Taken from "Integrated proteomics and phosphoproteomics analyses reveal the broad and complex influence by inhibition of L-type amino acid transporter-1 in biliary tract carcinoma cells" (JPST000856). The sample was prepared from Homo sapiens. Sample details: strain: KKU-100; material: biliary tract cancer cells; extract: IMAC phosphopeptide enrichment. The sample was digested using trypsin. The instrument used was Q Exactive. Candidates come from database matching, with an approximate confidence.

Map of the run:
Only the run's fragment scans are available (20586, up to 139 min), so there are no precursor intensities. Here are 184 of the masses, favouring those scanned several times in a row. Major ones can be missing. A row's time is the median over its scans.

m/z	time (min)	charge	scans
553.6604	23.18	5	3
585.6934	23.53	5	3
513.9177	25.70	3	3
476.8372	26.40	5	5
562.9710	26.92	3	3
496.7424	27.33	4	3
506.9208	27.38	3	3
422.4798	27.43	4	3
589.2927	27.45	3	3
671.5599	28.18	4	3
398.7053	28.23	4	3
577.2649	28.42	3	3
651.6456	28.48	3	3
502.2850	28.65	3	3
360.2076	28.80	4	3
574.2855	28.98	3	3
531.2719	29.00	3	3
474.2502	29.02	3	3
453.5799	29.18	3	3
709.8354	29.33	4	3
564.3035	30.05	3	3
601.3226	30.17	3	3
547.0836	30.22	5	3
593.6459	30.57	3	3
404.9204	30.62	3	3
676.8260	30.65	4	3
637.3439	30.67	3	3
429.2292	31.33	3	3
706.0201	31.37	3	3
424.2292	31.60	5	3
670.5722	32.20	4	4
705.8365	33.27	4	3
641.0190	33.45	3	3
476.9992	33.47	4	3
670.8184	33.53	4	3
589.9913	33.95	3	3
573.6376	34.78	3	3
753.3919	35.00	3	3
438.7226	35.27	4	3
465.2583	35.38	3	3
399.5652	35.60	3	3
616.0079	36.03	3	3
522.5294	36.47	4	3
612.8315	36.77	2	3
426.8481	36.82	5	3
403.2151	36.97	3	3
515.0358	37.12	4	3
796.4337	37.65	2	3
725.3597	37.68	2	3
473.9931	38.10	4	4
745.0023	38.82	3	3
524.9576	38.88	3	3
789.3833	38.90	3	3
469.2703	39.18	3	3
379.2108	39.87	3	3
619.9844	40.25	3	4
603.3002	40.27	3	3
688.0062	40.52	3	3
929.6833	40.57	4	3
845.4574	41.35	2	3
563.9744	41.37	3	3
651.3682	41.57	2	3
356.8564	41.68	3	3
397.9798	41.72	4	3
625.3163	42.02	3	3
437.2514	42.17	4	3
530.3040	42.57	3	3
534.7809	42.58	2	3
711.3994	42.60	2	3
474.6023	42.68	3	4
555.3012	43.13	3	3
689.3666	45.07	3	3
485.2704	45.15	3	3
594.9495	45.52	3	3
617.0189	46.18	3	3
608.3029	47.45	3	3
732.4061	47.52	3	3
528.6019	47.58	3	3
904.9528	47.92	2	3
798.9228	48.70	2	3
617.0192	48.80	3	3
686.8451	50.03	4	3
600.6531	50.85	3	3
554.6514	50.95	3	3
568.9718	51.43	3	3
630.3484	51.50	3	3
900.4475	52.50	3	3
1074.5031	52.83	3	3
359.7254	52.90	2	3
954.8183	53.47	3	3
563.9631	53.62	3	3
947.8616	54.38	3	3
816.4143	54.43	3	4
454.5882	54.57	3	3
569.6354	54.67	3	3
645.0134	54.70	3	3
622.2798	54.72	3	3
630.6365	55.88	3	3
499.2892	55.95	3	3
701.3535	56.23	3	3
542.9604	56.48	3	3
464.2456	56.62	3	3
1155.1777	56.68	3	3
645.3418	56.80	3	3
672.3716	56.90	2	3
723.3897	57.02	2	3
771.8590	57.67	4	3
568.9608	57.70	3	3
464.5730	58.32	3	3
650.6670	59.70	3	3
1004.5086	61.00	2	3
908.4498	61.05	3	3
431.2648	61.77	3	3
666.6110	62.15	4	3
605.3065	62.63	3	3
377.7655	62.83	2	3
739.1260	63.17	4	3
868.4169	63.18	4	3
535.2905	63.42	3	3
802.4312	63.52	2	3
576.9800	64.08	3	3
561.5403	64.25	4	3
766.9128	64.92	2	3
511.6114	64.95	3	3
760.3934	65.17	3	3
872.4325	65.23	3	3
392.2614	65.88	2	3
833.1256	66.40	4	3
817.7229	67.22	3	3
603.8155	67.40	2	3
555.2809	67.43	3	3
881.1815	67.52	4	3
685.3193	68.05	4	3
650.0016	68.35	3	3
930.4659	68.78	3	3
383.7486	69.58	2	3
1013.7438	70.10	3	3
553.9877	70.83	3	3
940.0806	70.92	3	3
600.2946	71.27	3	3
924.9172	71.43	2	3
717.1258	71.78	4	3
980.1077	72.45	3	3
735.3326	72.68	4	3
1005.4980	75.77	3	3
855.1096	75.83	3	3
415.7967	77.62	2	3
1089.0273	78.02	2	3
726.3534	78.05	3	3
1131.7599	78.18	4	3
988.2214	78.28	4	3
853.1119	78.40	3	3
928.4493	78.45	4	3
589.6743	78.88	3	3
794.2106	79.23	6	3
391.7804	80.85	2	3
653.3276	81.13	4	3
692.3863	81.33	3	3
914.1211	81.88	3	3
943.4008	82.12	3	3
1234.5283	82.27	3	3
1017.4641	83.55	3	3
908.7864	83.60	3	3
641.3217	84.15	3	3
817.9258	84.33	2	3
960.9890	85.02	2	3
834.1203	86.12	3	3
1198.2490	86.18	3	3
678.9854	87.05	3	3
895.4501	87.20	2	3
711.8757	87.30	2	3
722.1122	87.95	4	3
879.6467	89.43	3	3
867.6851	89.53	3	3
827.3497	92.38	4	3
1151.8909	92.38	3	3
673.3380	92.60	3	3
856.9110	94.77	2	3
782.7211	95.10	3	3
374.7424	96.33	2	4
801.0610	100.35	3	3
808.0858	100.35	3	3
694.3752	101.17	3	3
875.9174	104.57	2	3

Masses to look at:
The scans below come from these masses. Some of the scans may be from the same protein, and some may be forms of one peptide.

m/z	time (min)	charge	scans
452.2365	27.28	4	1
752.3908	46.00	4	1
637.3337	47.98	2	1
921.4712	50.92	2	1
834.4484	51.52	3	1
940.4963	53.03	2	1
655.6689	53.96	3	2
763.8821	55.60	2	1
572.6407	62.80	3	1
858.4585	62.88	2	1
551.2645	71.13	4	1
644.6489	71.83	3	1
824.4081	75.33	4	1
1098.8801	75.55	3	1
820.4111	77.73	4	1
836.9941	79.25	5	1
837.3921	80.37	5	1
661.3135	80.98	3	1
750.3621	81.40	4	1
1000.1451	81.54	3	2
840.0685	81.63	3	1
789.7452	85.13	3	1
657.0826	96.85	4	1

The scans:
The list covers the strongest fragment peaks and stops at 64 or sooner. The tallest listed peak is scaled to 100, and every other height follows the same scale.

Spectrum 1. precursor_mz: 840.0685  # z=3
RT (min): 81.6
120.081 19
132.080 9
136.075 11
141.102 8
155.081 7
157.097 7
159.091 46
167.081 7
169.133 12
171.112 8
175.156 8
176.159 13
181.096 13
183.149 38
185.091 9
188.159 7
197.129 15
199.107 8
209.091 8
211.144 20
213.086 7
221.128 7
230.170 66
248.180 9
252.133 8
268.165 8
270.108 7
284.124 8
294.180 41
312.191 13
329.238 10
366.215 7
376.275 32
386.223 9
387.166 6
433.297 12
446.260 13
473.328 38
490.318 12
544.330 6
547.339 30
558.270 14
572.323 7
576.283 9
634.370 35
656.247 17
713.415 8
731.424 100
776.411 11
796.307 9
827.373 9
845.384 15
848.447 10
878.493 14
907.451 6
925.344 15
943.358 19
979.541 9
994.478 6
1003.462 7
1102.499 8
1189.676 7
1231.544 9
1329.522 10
Likeliest peptide: [+229.1629]-SS[+79.9663]GDGTEWAEPITFPSGGGK[+229.1629] [0.75] or [+229.1629]-S[+79.9663]SGDGTEWAEPITFPSGGGK[+229.1629] [0.25]
Source protein: Isoform Alpha of Striatin-3 (STRN3, Q13033-2)
Peak assignments for the leading candidate:
376.275 → y1
433.297 → y2
490.318 → y3
547.339 → y4
634.370 → y5
731.424 → y6
366.215 → y6^2+
878.493 → y7
979.541 → y8
1189.676 → y10
656.247 → b4
943.358 → b7
1329.522 → b10
713.415 → y6-18
386.223 → b2-98
558.270 → b4-98
796.307 → b6-18
845.384 → b7-98
925.344 → b7-18
1102.499 → b9-98
1231.544 → b10-98
157.097 → int. PS-28
167.081 → int. PS-18
183.149 → int. PI-28
185.091 → int. PS
211.144 → int. PI
294.180 → int. PIT-18
312.191 → int. PIT
387.166 → int. EWA
120.081 → immonium F
159.091 → immonium W
230.170 → cleaved tag

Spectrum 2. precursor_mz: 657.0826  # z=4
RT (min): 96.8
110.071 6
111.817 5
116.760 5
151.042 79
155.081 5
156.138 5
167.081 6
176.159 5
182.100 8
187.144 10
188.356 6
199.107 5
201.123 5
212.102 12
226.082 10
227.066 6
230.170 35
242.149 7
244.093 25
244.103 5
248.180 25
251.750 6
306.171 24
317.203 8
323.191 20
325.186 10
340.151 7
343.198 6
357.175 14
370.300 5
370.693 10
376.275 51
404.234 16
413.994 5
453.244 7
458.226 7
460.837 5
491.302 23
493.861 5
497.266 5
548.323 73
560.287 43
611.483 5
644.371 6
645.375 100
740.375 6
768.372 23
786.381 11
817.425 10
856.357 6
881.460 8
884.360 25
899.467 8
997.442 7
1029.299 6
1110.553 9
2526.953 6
Likeliest peptide: [+229.1629]-SSSS[+79.9663]PELQTLQDILGDPGDK[+229.1629] [0.65] or [+229.1629]-SSS[+79.9663]SPELQTLQDILGDPGDK[+229.1629] [0.35]
Source protein: Tuberin (TSC2, P49815)
Peak assignments for the leading candidate:
376.275 → y1
491.302 → y2
548.323 → y3
645.375 → y4
323.191 → y4^2+
817.425 → y6
317.203 → b1
404.234 → b2
884.360 → b6
997.442 → b7
560.287 → b4-98
786.381 → b6-98
899.467 → b7-98
155.081 → int. PG
242.149 → int. LQ
244.093 → int. QD
325.186 → int. LQT-18
343.198 → int. LQT
357.175 → int. LQD
458.226 → int. TLQD
230.170 → cleaved tag

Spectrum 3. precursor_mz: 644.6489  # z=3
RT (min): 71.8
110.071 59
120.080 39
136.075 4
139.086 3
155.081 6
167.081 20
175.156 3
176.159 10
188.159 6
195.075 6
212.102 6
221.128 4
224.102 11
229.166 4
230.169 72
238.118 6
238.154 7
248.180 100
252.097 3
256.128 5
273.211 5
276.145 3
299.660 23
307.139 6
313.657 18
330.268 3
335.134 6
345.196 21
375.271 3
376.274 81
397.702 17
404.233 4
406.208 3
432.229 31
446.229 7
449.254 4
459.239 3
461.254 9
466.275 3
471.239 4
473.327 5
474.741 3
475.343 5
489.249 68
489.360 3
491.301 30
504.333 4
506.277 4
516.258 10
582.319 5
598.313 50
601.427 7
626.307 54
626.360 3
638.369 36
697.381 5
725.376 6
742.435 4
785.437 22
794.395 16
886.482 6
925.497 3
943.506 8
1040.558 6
Likeliest peptide: [+229.1629]-DSGHVS[+79.9663]PGTFFDK[+229.1629] [0.99]
Source protein: Transcriptional activator MN1 (MN1, Q10571)
Peak assignments:
376.274 → y1
491.301 → y2
638.369 → y3
785.437 → y4
886.482 → y5
943.506 → y6
1040.558 → y7
345.196 → b1
432.229 → b2
489.249 → b3
626.307 → b4
313.657 → b4^2+
725.376 → b5
925.497 → y6-18
471.239 → b3-18
794.395 → b6-98
397.702 → b6-98^2+
446.229 → b7-98^2+
474.741 → b8-98^2+
404.233 → a2
461.254 → a3
598.313 → a4
697.381 → a5
155.081 → int. PG
238.118 → int. PGT-18
256.128 → int. PGT
110.071 → immonium H
120.080 → immonium F
230.169 → cleaved tag

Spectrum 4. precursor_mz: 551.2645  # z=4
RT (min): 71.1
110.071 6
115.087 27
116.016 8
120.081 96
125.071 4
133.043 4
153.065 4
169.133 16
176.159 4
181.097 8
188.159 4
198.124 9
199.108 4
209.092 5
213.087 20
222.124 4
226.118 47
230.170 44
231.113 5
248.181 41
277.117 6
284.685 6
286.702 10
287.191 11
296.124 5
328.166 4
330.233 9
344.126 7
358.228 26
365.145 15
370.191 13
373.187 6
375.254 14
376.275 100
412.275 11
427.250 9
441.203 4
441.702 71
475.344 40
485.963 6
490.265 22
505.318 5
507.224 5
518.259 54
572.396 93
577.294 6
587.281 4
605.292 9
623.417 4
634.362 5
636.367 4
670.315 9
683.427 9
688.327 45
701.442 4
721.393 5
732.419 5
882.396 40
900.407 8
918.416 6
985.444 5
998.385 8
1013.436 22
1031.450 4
Likeliest peptide: [+229.1629]-GAC[+57.0215]ST[+79.9663]PDMPQFEPVK[+229.1629] [0.98]
Source protein: Band 4.1-like protein 1 (EPB41L1, Q9H4G0)
Peak assignments:
376.275 → y1
475.344 → y2
572.396 → y3
286.702 → y3^2+
701.442 → y4
287.191 → b1
358.228 → b2
518.259 → b3
605.292 → b4
998.385 → b7
683.427 → y4-18
587.281 → b4-18
688.327 → b5-98
900.407 → b7-98
1031.450 → b8-98
330.233 → a2
490.265 → a3
577.294 → a4
198.124 → int. PQ-28
213.087 → int. PD
226.118 → int. PQ
277.117 → int. FE
344.126 → int. PDM
373.187 → int. PQF
120.081 → immonium F
133.043 → immonium C(cam)
230.170 → cleaved tag

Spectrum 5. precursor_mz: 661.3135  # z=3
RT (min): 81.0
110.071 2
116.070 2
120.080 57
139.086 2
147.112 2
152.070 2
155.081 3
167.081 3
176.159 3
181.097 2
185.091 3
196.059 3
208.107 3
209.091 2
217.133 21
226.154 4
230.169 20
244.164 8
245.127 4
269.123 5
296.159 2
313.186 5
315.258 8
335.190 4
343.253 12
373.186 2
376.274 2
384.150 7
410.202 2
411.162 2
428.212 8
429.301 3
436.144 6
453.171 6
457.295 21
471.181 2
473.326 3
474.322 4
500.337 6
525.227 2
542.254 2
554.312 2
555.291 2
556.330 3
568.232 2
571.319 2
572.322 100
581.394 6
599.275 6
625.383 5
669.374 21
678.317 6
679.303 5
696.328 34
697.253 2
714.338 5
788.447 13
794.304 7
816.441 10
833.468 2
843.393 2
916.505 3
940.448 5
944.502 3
Likeliest peptide: [+229.1629]-ET[+79.9663]RSVMNTS[+79.9663]NPK[+229.1629] [0.45] or [+229.1629]-ET[+79.9663]RSVMNT[+79.9663]SNPK[+229.1629] [0.25] or [+229.1629]-ET[+79.9663]RS[+79.9663]VMNTSNPK[+229.1629] [0.10]
Source protein: Probable phospholipid-transporting ATPase IIB (ATP9B, O43861), if the peptide is right
Peak assignments for the leading candidate:
376.274 → y1
473.326 → y2
428.212 → y5^2+
696.328 → b3
678.317 → b3-18
679.303 → b3-17
230.169 → cleaved tag

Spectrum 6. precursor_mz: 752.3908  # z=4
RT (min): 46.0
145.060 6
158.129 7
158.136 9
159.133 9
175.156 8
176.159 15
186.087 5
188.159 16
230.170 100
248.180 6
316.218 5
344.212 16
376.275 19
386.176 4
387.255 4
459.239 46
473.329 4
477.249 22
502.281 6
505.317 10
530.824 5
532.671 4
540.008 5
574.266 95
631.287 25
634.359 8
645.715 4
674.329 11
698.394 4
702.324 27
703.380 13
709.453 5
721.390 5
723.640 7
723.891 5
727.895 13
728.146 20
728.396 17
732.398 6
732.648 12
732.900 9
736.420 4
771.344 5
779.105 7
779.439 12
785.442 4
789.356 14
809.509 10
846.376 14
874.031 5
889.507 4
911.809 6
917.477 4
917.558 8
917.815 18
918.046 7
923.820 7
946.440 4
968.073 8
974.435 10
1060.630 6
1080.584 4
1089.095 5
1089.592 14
Likeliest peptide: [+229.1629]-NDN[+0.9840]GAS[+79.9663]GQTSESIK[+229.1629]K[+229.1629]SEEK[+229.1629] [0.80]
Source protein: SAFB-like transcription modulator (SLTM, Q9NWH9), if the peptide is right
Peak assignments:
376.275 → y1
505.317 → y2
634.359 → y3
721.390 → y4
344.212 → b1
459.239 → b2
574.266 → b3
631.287 → b4
702.324 → b5
703.380 → y4-18
1060.630 → y5-18
530.824 → y5-18^2+
709.453 → y6-18^2+
809.509 → y8-18^2+
874.031 → y9-18^2+
918.046 → y10-17^2+
968.073 → y11-18^2+
771.344 → b6-98
316.218 → a1
674.329 → a5
727.895 → parent-98^4+
186.087 → int. GQ
230.170 → cleaved tag
728.146 → parent-98^4+ iso1
728.396 → parent-98^4+ iso2

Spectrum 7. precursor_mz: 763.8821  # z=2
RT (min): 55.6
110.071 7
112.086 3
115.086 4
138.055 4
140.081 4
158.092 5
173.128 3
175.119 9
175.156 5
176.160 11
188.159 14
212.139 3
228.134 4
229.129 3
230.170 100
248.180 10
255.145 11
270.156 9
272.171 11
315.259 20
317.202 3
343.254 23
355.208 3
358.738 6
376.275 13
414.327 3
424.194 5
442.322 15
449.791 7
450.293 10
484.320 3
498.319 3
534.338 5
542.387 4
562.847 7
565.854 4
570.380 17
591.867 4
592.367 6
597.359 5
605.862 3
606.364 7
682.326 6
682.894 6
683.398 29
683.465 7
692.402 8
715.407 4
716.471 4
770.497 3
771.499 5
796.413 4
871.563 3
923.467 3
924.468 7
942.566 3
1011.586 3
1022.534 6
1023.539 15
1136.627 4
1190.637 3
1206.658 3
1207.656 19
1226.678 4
Likeliest peptide: [+229.1629]-IVQISGNS[+79.9663]M[+15.9949]PR [0.90] or [+229.1629]-IVQIS[+79.9663]GNSM[+15.9949]PR [0.10]
Source protein: SAFB-like transcription modulator (SLTM, Q9NWH9)
Peak assignments for the leading candidate:
175.119 → y1
272.171 → y2
343.254 → b1
442.322 → b2
570.380 → b3
683.465 → b4
770.497 → b5
158.092 → y1-17
255.145 → y2-17
355.208 → y3-64
315.259 → a1
414.327 → a2
542.387 → a3
112.086 → immonium R-17
230.170 → cleaved tag

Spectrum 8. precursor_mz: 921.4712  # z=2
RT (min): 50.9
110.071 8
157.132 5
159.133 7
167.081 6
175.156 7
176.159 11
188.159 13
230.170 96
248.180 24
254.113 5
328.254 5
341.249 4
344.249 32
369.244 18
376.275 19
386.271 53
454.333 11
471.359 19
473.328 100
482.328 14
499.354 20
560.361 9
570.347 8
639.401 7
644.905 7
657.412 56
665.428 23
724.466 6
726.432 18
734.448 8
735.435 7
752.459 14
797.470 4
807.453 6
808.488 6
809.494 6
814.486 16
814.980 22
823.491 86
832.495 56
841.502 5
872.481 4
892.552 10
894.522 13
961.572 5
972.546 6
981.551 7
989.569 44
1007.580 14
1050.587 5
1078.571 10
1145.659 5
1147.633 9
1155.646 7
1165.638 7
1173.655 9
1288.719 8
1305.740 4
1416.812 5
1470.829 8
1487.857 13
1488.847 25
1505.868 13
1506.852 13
Likeliest peptide: [+229.1629]-RLPS[+79.9663]SPAS[+79.9663]PSPK[+229.1629] [0.85] or [+229.1629]-RLPSS[+79.9663]PAS[+79.9663]PSPK[+229.1629] [0.10]
Source protein: Band 4.1-like protein 1 (EPB41L1, Q9H4G0)
Peak assignments for the leading candidate:
376.275 → y1
473.328 → y2
560.361 → y3
657.412 → y4
386.271 → b1
499.354 → b2
639.401 → y4-18
726.432 → y5-98
797.470 → y6-98
894.522 → y7-98
981.551 → y8-98
482.328 → b2-17
665.428 → b4-98
752.459 → b5-98
471.359 → a2
872.481 → parent-98^2+
230.170 → cleaved tag

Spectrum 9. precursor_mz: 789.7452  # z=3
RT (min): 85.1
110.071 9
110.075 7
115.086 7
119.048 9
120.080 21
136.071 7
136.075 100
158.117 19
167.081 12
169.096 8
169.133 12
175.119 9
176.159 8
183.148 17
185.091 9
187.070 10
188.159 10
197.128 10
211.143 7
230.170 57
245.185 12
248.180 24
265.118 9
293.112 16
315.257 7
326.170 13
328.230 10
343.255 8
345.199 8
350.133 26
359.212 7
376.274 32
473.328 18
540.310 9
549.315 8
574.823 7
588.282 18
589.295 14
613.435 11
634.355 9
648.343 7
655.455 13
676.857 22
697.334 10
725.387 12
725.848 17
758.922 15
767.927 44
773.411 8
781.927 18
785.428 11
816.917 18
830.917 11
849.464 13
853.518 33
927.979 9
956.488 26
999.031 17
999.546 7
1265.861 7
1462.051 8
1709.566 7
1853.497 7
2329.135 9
Likeliest peptide: [+229.1629]-LRRES[+79.9663]PESEGPIYEGLIL [0.98]
Source protein: Vacuolar protein sorting-associated protein 35 (VPS35, Q96QK1)
Peak assignments:
245.185 → y2
343.255 → b1
655.455 → b3
328.230 → b3^2+
589.295 → b7^2+
697.334 → b9^2+
725.848 → b10^2+
830.917 → b12^2+
853.518 → b5-98
540.310 → b7-98^2+
648.343 → b9-98^2+
676.857 → b10-98^2+
725.387 → b11-98^2+
781.927 → b12-98^2+
927.979 → b14-98^2+
956.488 → b15-98^2+
315.257 → a1
350.133 → int. YEG
136.075 → immonium Y
230.170 → cleaved tag

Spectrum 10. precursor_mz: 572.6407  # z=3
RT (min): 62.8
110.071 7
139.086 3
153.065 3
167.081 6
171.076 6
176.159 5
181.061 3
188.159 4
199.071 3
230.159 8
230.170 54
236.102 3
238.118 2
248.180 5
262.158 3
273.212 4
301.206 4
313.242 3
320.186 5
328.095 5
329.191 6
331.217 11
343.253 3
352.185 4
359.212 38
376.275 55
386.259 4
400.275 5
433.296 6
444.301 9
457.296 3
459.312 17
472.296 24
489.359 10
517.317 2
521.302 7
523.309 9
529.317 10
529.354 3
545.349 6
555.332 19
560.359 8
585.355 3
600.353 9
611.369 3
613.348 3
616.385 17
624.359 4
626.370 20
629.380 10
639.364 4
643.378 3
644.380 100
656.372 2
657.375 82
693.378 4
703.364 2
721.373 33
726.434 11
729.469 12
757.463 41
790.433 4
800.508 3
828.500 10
Likeliest peptide: [+229.1629]-EITALAPS[+79.9663]TM[+15.9949]K[+229.1629] [0.98]
Source protein: Actin, cytoplasmic 2 (ACTG1, P63261) (or a close relative)
Peak assignments:
376.275 → y1
523.309 → y2
262.158 → y2^2+
624.359 → y3
359.212 → b1
472.296 → b2
644.380 → b4
757.463 → b5
828.500 → b6
459.312 → y2-64
230.159 → y2-64^2+
560.359 → y3-64
693.378 → y4-98
790.433 → y5-98
555.332 → b3-18
626.370 → b4-18
331.217 → a1
444.301 → a2
545.349 → a3
616.385 → a4
729.469 → a5
800.508 → a6
230.170 → cleaved tag

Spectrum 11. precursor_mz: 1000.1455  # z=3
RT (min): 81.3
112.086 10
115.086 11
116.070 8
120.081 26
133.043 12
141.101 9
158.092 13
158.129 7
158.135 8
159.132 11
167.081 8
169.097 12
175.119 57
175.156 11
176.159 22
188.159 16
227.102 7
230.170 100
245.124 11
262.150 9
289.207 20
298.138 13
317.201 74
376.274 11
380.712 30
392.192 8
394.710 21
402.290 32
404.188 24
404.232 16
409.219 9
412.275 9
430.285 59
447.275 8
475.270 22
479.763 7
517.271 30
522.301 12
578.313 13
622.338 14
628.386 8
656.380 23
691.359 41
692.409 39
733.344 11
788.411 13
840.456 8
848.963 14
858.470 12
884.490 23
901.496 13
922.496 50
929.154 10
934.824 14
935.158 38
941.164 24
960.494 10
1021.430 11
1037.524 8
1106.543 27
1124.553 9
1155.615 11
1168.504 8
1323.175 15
Likeliest peptide: [+229.1629]-SLPELDRDK[+229.1629]S[+79.9663]DS[+79.9663]DTEGLLFSR [0.99]
Source protein: Band 4.1-like protein 1 (EPB41L1, Q9H4G0)
Peak assignments:
175.119 → y1
262.150 → y2
409.219 → y3
522.301 → y4
692.409 → y6
922.496 → y8
1037.524 → y9
317.201 → b1
430.285 → b2
656.380 → b4
884.490 → b6
1155.615 → b8
578.313 → b8^2+
158.092 → y1-17
245.124 → y2-17
392.192 → y3-17
1106.543 → y10-98
412.275 → b2-18
848.963 → b11-98^2+
289.207 → a1
402.290 → a2
628.386 → a4
227.102 → int. PE
112.086 → immonium R-17
120.081 → immonium F
230.170 → cleaved tag

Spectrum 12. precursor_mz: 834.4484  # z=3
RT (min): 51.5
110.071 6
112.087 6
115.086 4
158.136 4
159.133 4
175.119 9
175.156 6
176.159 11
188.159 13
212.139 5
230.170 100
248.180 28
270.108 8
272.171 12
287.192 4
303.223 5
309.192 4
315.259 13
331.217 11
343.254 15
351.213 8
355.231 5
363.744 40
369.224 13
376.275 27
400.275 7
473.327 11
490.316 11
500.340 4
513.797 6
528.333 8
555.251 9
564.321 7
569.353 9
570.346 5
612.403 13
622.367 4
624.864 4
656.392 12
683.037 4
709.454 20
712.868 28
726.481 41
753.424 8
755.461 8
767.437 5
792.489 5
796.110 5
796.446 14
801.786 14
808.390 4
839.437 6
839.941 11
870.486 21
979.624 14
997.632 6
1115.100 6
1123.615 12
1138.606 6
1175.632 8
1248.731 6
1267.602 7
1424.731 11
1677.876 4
Likeliest peptide: [+229.1629]-IGQQVDREPGDVAT[+79.9663]PPRK[+229.1629] [0.99]
Source protein: Origin recognition complex subunit 6 (ORC6, Q9Y5N6)
Peak assignments:
376.275 → y1
726.481 → y4
363.744 → y4^2+
343.254 → b1
400.275 → b2
528.333 → b3
656.392 → b4
755.461 → b5
870.486 → b6
513.797 → b7^2+
1424.731 → b11
712.868 → b11^2+
612.403 → y3-17
709.454 → y4-17
355.231 → y4-17^2+
979.624 → y7-98
490.316 → y7-98^2+
1248.731 → y10-98
624.864 → y10-98^2+
767.437 → y12-98^2+
1138.606 → b8-17
1677.876 → b14-98
839.437 → b14-98^2+
315.259 → a1
500.340 → a3
801.786 → parent-98^3+
270.108 → int. PGD
351.213 → int. PPR
112.087 → immonium R-17
230.170 → cleaved tag
839.941 → b14-98^2+ iso1

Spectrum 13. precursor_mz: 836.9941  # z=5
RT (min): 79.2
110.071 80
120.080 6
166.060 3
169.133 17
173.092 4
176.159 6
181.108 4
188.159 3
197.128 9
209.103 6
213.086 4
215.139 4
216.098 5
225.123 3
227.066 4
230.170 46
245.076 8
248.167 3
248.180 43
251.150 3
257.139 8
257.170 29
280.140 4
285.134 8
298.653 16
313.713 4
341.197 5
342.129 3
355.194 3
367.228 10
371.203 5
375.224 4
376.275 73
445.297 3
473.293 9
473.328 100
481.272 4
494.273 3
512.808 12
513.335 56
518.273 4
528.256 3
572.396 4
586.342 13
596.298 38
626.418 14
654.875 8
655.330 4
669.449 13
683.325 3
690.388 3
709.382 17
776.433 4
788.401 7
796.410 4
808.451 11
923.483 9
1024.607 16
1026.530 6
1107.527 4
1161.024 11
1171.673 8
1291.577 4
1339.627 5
Likeliest peptide: [+229.1629]-HNDIVDS[+79.9663]DS[+79.9663]DAEDRGTLSAELTAAHFGGGGGLLHK[+229.1629] [0.25] or [+229.1629]-HNDIVDS[+79.9663]DSDAEDRGTLS[+79.9663]AELTAAHFGGGGGLLHK[+229.1629] [0.20] or [+229.1629]-HNDIVDS[+79.9663]DSDAEDRGT[+79.9663]LSAELTAAHFGGGGGLLHK[+229.1629] [0.15] or [+229.1629]-HNDIVDSDS[+79.9663]DAEDRGTLS[+79.9663]AELTAAHFGGGGGLLHK[+229.1629] [0.10]
Source protein: Nucleolar protein 14 (NOP14, P78316), if the peptide is right
Peak assignments for the leading candidate:
376.275 → y1
513.335 → y2
257.170 → y2^2+
626.418 → y3
313.713 → y3^2+
1024.607 → y9
512.808 → y9^2+
1171.673 → y10
586.342 → y10^2+
654.875 → y11^2+
690.388 → y12^2+
776.433 → y14^2+
367.228 → b1
481.272 → b2
596.298 → b3
298.653 → b3^2+
709.382 → b4
355.194 → b4^2+
808.451 → b5
923.483 → b6
1107.527 → b8-98
173.092 → int. TA
181.108 → int. AH-28
197.128 → int. TL-18
209.103 → int. AH
215.139 → int. TL
227.066 → int. ED-18
245.076 → int. ED
251.150 → int. LH
257.139 → int. HF-28
280.140 → int. AAH
285.134 → int. HF
110.071 → immonium H
120.080 → immonium F
230.170 → cleaved tag

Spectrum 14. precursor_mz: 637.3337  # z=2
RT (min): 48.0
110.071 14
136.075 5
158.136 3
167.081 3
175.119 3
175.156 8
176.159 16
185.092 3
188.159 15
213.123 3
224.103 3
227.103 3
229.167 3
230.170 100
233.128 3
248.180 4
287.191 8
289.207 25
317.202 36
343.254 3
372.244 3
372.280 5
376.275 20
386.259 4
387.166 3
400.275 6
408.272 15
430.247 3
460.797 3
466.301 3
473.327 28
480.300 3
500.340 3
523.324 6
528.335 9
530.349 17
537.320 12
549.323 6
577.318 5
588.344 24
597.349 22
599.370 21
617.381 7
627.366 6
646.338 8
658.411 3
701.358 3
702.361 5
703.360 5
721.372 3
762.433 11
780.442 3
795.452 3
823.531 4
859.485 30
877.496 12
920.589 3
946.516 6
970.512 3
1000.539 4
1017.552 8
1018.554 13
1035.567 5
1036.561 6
Likeliest peptide: [+229.1629]-SPYS[+79.9663]GPK[+229.1629] [0.99]
Source protein: RNA-binding protein 39 (RBM39, Q14498)
Peak assignments:
376.275 → y1
473.327 → y2
530.349 → y3
317.202 → b1
577.318 → b3
599.370 → y4-98
762.433 → y5-98
859.485 → y6-98
430.247 → y6-98^2+
646.338 → b4-98
703.360 → b5-98
289.207 → a1
386.259 → a2
549.323 → a3
588.344 → parent-98^2+
136.075 → immonium Y
230.170 → cleaved tag

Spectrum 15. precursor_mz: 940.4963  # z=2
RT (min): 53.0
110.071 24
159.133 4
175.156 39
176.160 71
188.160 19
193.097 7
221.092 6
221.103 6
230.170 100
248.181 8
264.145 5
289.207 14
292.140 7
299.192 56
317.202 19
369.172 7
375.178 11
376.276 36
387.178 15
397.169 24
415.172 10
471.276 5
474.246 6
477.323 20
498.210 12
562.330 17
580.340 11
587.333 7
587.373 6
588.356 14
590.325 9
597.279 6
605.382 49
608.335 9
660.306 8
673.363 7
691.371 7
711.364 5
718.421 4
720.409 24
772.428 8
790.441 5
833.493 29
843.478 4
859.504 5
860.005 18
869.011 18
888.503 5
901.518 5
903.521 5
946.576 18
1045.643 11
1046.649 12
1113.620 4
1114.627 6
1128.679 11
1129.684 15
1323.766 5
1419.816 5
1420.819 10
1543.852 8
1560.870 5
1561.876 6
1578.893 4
Likeliest peptide: [+229.1629]-S[+79.9663]PGHM[+15.9949]VILDQTK[+229.1629] [0.90]
Source protein: SAFB-like transcription modulator (SLTM, Q9NWH9)
Peak assignments:
376.276 → y1
477.323 → y2
605.382 → y3
720.409 → y4
833.493 → y5
946.576 → y6
1045.643 → y7
397.169 → b1
587.373 → y3-18
588.356 → y3-17
1128.679 → y8-64
1419.816 → y11-64
590.325 → b4-98
369.172 → a1
292.140 → int. PGH
110.071 → immonium H
230.170 → cleaved tag
1046.649 → y7 iso1

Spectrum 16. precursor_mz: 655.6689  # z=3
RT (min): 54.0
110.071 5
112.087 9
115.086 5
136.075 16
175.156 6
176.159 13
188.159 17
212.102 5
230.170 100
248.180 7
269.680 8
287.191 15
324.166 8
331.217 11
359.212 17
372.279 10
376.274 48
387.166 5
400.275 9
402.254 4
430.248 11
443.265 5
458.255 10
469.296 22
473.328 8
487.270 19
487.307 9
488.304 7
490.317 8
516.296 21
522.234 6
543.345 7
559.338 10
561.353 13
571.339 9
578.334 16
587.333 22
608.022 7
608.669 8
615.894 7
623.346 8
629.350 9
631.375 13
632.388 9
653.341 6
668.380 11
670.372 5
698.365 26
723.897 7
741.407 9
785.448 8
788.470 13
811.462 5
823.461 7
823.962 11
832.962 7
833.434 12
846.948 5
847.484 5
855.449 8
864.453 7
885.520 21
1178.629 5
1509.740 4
Likeliest peptide: [+229.1629]-EAGPNPS[+79.9663]RPTSWK[+229.1629] [0.60] or [+229.1629]-EAGPNPSRPTS[+79.9663]WK[+229.1629] [0.35]
Source protein: SAFB-like transcription modulator (SLTM, Q9NWH9)
Peak assignments for the leading candidate:
376.274 → y1
847.484 → y5
359.212 → b1
430.248 → b2
487.270 → b3
698.365 → b5
631.375 → y3-18
653.341 → b11-98^2+
331.217 → a1
402.254 → a2
670.372 → a5
112.087 → immonium R-17
230.170 → cleaved tag

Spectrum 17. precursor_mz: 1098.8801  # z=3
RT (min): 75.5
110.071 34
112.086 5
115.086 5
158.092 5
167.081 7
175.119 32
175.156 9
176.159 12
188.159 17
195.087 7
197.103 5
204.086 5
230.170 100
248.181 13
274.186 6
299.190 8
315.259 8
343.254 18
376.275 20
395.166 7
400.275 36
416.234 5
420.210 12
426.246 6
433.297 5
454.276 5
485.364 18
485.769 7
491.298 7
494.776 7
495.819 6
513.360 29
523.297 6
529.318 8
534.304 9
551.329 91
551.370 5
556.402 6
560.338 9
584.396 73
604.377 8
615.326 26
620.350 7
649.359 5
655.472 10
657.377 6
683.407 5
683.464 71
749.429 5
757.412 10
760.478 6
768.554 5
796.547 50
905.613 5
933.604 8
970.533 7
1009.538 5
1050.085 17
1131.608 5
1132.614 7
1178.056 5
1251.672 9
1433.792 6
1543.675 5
Likeliest peptide: [+229.1629]-LGIAVIHGEAQDAESDLVDGRHS[+79.9663]PPM[+15.9949]VR [0.60] or [+229.1629]-LGIAVIHGEAQDAES[+79.9663]DLVDGRHSPPM[+15.9949]VR [0.30]
Source protein: Phosphoribosyl pyrophosphate synthase-associated protein 2 (PRPSAP2, O60256)
Peak assignments for the leading candidate:
175.119 → y1
274.186 → y2
615.326 → y5
343.254 → b1
400.275 → b2
513.360 → b3
584.396 → b4
683.464 → b5
796.547 → b6
933.604 → b7
495.819 → b8^2+
560.338 → b9^2+
1433.792 → b12
158.092 → y1-17
454.276 → y4-64
551.329 → b9-18^2+
315.259 → a1
485.364 → a3
556.402 → a4
655.472 → a5
768.554 → a6
905.613 → a7
195.087 → int. HG
395.166 → int. HGEA
110.071 → immonium H
112.086 → immonium R-17
230.170 → cleaved tag

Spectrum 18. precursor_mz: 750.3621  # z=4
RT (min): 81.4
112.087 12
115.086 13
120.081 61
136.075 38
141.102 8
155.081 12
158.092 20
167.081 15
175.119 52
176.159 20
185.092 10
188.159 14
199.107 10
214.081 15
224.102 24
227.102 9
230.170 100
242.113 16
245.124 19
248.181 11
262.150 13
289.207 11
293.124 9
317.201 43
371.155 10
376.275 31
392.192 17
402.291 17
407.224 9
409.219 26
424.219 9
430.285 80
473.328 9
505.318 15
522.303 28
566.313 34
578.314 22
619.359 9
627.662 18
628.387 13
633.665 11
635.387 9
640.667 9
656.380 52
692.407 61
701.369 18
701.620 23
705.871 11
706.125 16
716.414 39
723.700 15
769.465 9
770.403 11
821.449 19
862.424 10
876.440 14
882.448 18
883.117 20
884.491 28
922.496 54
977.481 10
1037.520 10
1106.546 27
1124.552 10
Same neutral mass as scan 11, in a different charge state and at about the same time. Recurring here: scan 11's b8^2+, y1, y2, y3, y4, y6, y8 and y9.
Likeliest peptide: [+229.1629]-SLPELDRDK[+229.1629]S[+79.9663]DS[+79.9663]DTEGLLFSR [0.99]
Source protein: Band 4.1-like protein 1 (EPB41L1, Q9H4G0)
Peak assignments:
175.119 → y1
262.150 → y2
409.219 → y3
522.303 → y4
635.387 → y5
692.407 → y6
821.449 → y7
922.496 → y8
1037.520 → y9
317.201 → b1
430.285 → b2
656.380 → b4
769.465 → b5
884.491 → b6
578.314 → b8^2+
158.092 → y1-17
245.124 → y2-17
392.192 → y3-17
1106.546 → y10-98
289.207 → a1
402.291 → a2
628.387 → a4
199.107 → int. PE-28
227.102 → int. PE
112.087 → immonium R-17
120.081 → immonium F
230.170 → cleaved tag

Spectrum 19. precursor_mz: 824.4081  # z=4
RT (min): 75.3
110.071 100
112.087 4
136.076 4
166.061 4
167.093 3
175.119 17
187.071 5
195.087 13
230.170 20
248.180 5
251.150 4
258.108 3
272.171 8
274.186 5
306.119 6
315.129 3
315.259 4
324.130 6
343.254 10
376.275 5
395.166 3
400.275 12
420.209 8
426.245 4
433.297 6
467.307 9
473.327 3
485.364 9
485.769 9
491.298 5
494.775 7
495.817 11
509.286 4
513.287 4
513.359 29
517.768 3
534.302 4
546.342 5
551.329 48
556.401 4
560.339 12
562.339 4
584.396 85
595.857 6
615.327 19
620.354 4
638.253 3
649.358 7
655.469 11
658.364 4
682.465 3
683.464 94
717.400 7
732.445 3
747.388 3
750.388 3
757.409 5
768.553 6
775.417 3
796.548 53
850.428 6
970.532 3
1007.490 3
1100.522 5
Likeliest peptide: [+229.1629]-LGIAVIHGEAQDAESDLVDGRHS[+79.9663]PPM[+15.9949]VR [0.95]
Source protein: Phosphoribosyl pyrophosphate synthase-associated protein 2 (PRPSAP2, O60256)
Peak assignments:
175.119 → y1
274.186 → y2
615.327 → y5
343.254 → b1
400.275 → b2
513.359 → b3
584.396 → b4
683.464 → b5
796.548 → b6
467.307 → b7^2+
495.817 → b8^2+
560.339 → b9^2+
595.857 → b10^2+
717.400 → b12^2+
517.768 → y9-98^2+
551.329 → b9-18^2+
315.259 → a1
485.364 → a3
556.401 → a4
655.469 → a5
768.553 → a6
167.093 → int. HG-28
187.071 → int. GE
195.087 → int. HG
251.150 → int. IH
258.108 → int. GEA
306.119 → int. HGE-18
315.129 → int. AQD
324.130 → int. HGE
395.166 → int. HGEA
110.071 → immonium H
112.087 → immonium R-17
230.170 → cleaved tag

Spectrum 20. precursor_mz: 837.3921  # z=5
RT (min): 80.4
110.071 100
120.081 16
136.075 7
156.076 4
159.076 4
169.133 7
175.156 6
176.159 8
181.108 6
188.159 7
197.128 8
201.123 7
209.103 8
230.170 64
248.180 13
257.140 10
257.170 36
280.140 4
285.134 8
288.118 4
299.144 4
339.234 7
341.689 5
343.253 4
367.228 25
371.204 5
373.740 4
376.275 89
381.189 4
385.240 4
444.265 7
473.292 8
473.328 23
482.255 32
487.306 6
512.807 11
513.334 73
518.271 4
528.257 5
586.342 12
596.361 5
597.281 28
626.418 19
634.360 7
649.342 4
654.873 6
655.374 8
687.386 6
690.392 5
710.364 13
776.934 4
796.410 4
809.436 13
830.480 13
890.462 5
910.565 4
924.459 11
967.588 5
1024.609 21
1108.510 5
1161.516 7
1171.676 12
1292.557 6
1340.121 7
Likeliest peptide: [+229.1629]-HN[+0.9840]DIVDS[+79.9663]DSDAEDRGT[+79.9663]LSAELTAAHFGGGGGLLHK[+229.1629] picked at isotope +1 [0.90]
Source protein: Nucleolar protein 14 (NOP14, P78316)
Peak assignments:
376.275 → y1
513.334 → y2
257.170 → y2^2+
626.418 → y3
910.565 → y7
967.588 → y8
1024.609 → y9
512.807 → y9^2+
1171.676 → y10
586.342 → y10^2+
654.873 → y11^2+
690.392 → y12^2+
367.228 → b1
482.255 → b2
597.281 → b3
299.144 → b3^2+
710.364 → b4
809.436 → b5
924.459 → b6
1108.510 → b8-98
339.234 → a1
159.076 → int. SA
181.108 → int. AH-28
201.123 → int. LS
209.103 → int. AH
257.140 → int. HF-28
280.140 → int. AAH
285.134 → int. HF
288.118 → int. SAE
381.189 → int. TAAH
110.071 → immonium H
120.081 → immonium F
230.170 → cleaved tag
655.374 → y11^2+ iso1

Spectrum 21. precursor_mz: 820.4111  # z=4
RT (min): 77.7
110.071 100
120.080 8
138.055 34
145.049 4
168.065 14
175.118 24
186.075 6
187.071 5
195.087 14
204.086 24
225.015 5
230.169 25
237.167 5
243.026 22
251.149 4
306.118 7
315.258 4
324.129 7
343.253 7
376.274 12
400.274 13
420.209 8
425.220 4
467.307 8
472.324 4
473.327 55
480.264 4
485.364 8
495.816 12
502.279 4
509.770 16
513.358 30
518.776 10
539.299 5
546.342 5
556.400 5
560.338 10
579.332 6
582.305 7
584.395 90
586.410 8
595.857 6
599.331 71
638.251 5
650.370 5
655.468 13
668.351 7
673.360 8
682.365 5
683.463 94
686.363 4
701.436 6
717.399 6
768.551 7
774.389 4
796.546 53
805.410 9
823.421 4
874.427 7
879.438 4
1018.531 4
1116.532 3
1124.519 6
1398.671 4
Against scan 19, this peptide measures about 15.99 Da lighter. The peaks in common include scan 19's b5, b6, b7^2+, b8^2+, b9^2+, b10^2+, b12^2+ and y1. Moved by the same mass: that scan's y5 to 599.331.
Likeliest peptide: [+229.1629]-LGIAVIHGEAQDAES[+79.9663]DLVDGRHSPPMVR [0.60] or [+229.1629]-LGIAVIHGEAQDAESDLVDGRHS[+79.9663]PPMVR [0.40]
Source protein: Phosphoribosyl pyrophosphate synthase-associated protein 2 (PRPSAP2, O60256)
Peak assignments for the leading candidate:
175.118 → y1
502.279 → y4
599.331 → y5
686.363 → y6
823.421 → y7
518.776 → y9^2+
682.365 → y12^2+
343.253 → b1
400.274 → b2
513.358 → b3
584.395 → b4
683.463 → b5
796.546 → b6
467.307 → b7^2+
495.816 → b8^2+
560.338 → b9^2+
595.857 → b10^2+
717.399 → b12^2+
582.305 → y5-17
668.351 → y6-18
805.410 → y7-18
1018.531 → y9-18
509.770 → y9-18^2+
673.360 → y12-18^2+
774.389 → y14-98^2+
874.427 → y16-98^2+
1124.519 → y21-98^2+
315.258 → a1
485.364 → a3
556.400 → a4
655.468 → a5
768.551 → a6
187.071 → int. GE
195.087 → int. HG
251.149 → int. IH
306.118 → int. HGE-18
324.129 → int. HGE
425.220 → int. PPMV
110.071 → immonium H
230.169 → cleaved tag

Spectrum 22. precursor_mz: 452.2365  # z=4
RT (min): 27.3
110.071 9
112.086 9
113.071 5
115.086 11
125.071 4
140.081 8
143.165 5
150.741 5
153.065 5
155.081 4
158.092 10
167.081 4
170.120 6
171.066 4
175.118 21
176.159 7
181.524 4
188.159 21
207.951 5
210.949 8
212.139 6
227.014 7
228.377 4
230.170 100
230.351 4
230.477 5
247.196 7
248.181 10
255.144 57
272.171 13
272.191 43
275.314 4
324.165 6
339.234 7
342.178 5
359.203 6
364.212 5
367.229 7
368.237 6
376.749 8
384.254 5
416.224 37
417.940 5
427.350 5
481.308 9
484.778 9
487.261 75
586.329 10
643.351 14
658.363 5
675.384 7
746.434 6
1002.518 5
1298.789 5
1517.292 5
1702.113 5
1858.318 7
Likeliest peptide: unknown

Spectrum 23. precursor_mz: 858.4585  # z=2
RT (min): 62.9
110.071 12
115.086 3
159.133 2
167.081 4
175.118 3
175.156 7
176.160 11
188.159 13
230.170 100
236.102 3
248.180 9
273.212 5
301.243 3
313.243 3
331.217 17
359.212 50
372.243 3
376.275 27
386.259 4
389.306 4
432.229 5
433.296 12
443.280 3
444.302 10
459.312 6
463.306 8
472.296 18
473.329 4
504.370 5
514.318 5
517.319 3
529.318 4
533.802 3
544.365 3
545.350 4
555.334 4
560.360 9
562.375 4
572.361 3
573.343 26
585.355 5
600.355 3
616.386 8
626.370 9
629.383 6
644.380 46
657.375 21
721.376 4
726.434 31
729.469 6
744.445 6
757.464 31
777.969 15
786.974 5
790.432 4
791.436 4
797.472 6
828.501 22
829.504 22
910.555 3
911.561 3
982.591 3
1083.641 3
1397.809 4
Same neutral mass as scan 10, in a different charge state and at about the same time. Recurring here: scan 10's b1, b2, b4, b5, b6 and y1.
Likeliest peptide: [+229.1629]-EITALAPS[+79.9663]TM[+15.9949]K[+229.1629] [0.80] or [+229.1629]-EITALAPST[+79.9663]M[+15.9949]K[+229.1629] [0.20]
Source protein: Actin, cytoplasmic 2 (ACTG1, P63261) (or a close relative)
Peak assignments for the leading candidate:
376.275 → y1
359.212 → b1
472.296 → b2
573.343 → b3
644.380 → b4
757.464 → b5
828.501 → b6
459.312 → y2-64
560.360 → y3-64
790.432 → y5-98
555.334 → b3-18
626.370 → b4-18
331.217 → a1
444.302 → a2
545.350 → a3
616.386 → a4
729.469 → a5
230.170 → cleaved tag
829.504 → b6 iso1

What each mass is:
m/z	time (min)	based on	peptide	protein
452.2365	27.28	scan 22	unassigned	-
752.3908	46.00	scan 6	[+229.1629]-NDN[+0.9840]GAS[+79.9663]GQTSESIK[+229.1629]K[+229.1629]SEEK[+229.1629] (uncertain)	SLTM, if the peptide is right
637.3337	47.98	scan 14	[+229.1629]-SPYS[+79.9663]GPK[+229.1629]	RBM39
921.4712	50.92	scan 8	[+229.1629]-RLPS[+79.9663]SPAS[+79.9663]PSPK[+229.1629] (site uncertain)	EPB41L1
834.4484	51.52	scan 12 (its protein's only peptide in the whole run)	[+229.1629]-IGQQVDREPGDVAT[+79.9663]PPRK[+229.1629]	ORC6 (rests on one peptide)
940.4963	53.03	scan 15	[+229.1629]-S[+79.9663]PGHM[+15.9949]VILDQTK[+229.1629]	SLTM
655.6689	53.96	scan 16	[+229.1629]-EAGPNPS[+79.9663]RPTSWK[+229.1629] (site uncertain)	SLTM
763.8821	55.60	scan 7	[+229.1629]-IVQISGNS[+79.9663]M[+15.9949]PR (site uncertain)	SLTM
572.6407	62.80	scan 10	[+229.1629]-EITALAPS[+79.9663]TM[+15.9949]K[+229.1629]	ACTG1 (or a close relative)
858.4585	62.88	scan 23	[+229.1629]-EITALAPS[+79.9663]TM[+15.9949]K[+229.1629] (site uncertain)	ACTG1 (or a close relative)
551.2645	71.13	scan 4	[+229.1629]-GAC[+57.0215]ST[+79.9663]PDMPQFEPVK[+229.1629]	EPB41L1
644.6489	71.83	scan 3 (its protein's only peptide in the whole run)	[+229.1629]-DSGHVS[+79.9663]PGTFFDK[+229.1629]	MN1 (rests on one peptide)
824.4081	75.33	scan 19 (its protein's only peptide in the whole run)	[+229.1629]-LGIAVIHGEAQDAESDLVDGRHS[+79.9663]PPM[+15.9949]VR	PRPSAP2 (rests on one peptide)
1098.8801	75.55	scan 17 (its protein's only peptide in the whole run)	[+229.1629]-LGIAVIHGEAQDAESDLVDGRHS[+79.9663]PPM[+15.9949]VR (site uncertain)	PRPSAP2 (rests on one peptide)
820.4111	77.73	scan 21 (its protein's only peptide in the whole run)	[+229.1629]-LGIAVIHGEAQDAES[+79.9663]DLVDGRHSPPMVR (site uncertain)	PRPSAP2 (rests on one peptide)
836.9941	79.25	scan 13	[+229.1629]-HNDIVDS[+79.9663]DS[+79.9663]DAEDRGTLSAELTAAHFGGGGGLLHK[+229.1629] (only a guess)	NOP14, if the peptide is right
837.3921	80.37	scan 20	[+229.1629]-HN[+0.9840]DIVDS[+79.9663]DSDAEDRGT[+79.9663]LSAELTAAHFGGGGGLLHK[+229.1629] picked at isotope +1	NOP14
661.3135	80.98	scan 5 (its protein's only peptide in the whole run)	[+229.1629]-ET[+79.9663]RSVMNTS[+79.9663]NPK[+229.1629] (only a guess)	ATP9B, if the peptide is right (rests on one peptide)
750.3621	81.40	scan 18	[+229.1629]-SLPELDRDK[+229.1629]S[+79.9663]DS[+79.9663]DTEGLLFSR	EPB41L1
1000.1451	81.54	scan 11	[+229.1629]-SLPELDRDK[+229.1629]S[+79.9663]DS[+79.9663]DTEGLLFSR	EPB41L1
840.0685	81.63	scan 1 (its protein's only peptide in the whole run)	[+229.1629]-SS[+79.9663]GDGTEWAEPITFPSGGGK[+229.1629] (site uncertain)	STRN3 (rests on one peptide)
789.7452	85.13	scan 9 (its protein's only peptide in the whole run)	[+229.1629]-LRRES[+79.9663]PESEGPIYEGLIL	VPS35 (rests on one peptide)
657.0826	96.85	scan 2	[+229.1629]-SSSS[+79.9663]PELQTLQDILGDPGDK[+229.1629] (site uncertain)	TSC2

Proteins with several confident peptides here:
- Scans 4, 8, 11 and 18: 3 peptides of Band 4.1-like protein 1 (EPB41L1, Q9H4G0). These scans cover residues 537-548, 639-659 and 682-696 of its 881 residues.
- Scans 7, 15 and 16: 3 peptides of SAFB-like transcription modulator (SLTM, Q9NWH9). These scans cover residues 553-564, 872-884 and 1007-1017 of its 1034 residues. Scan 6 may belong here too.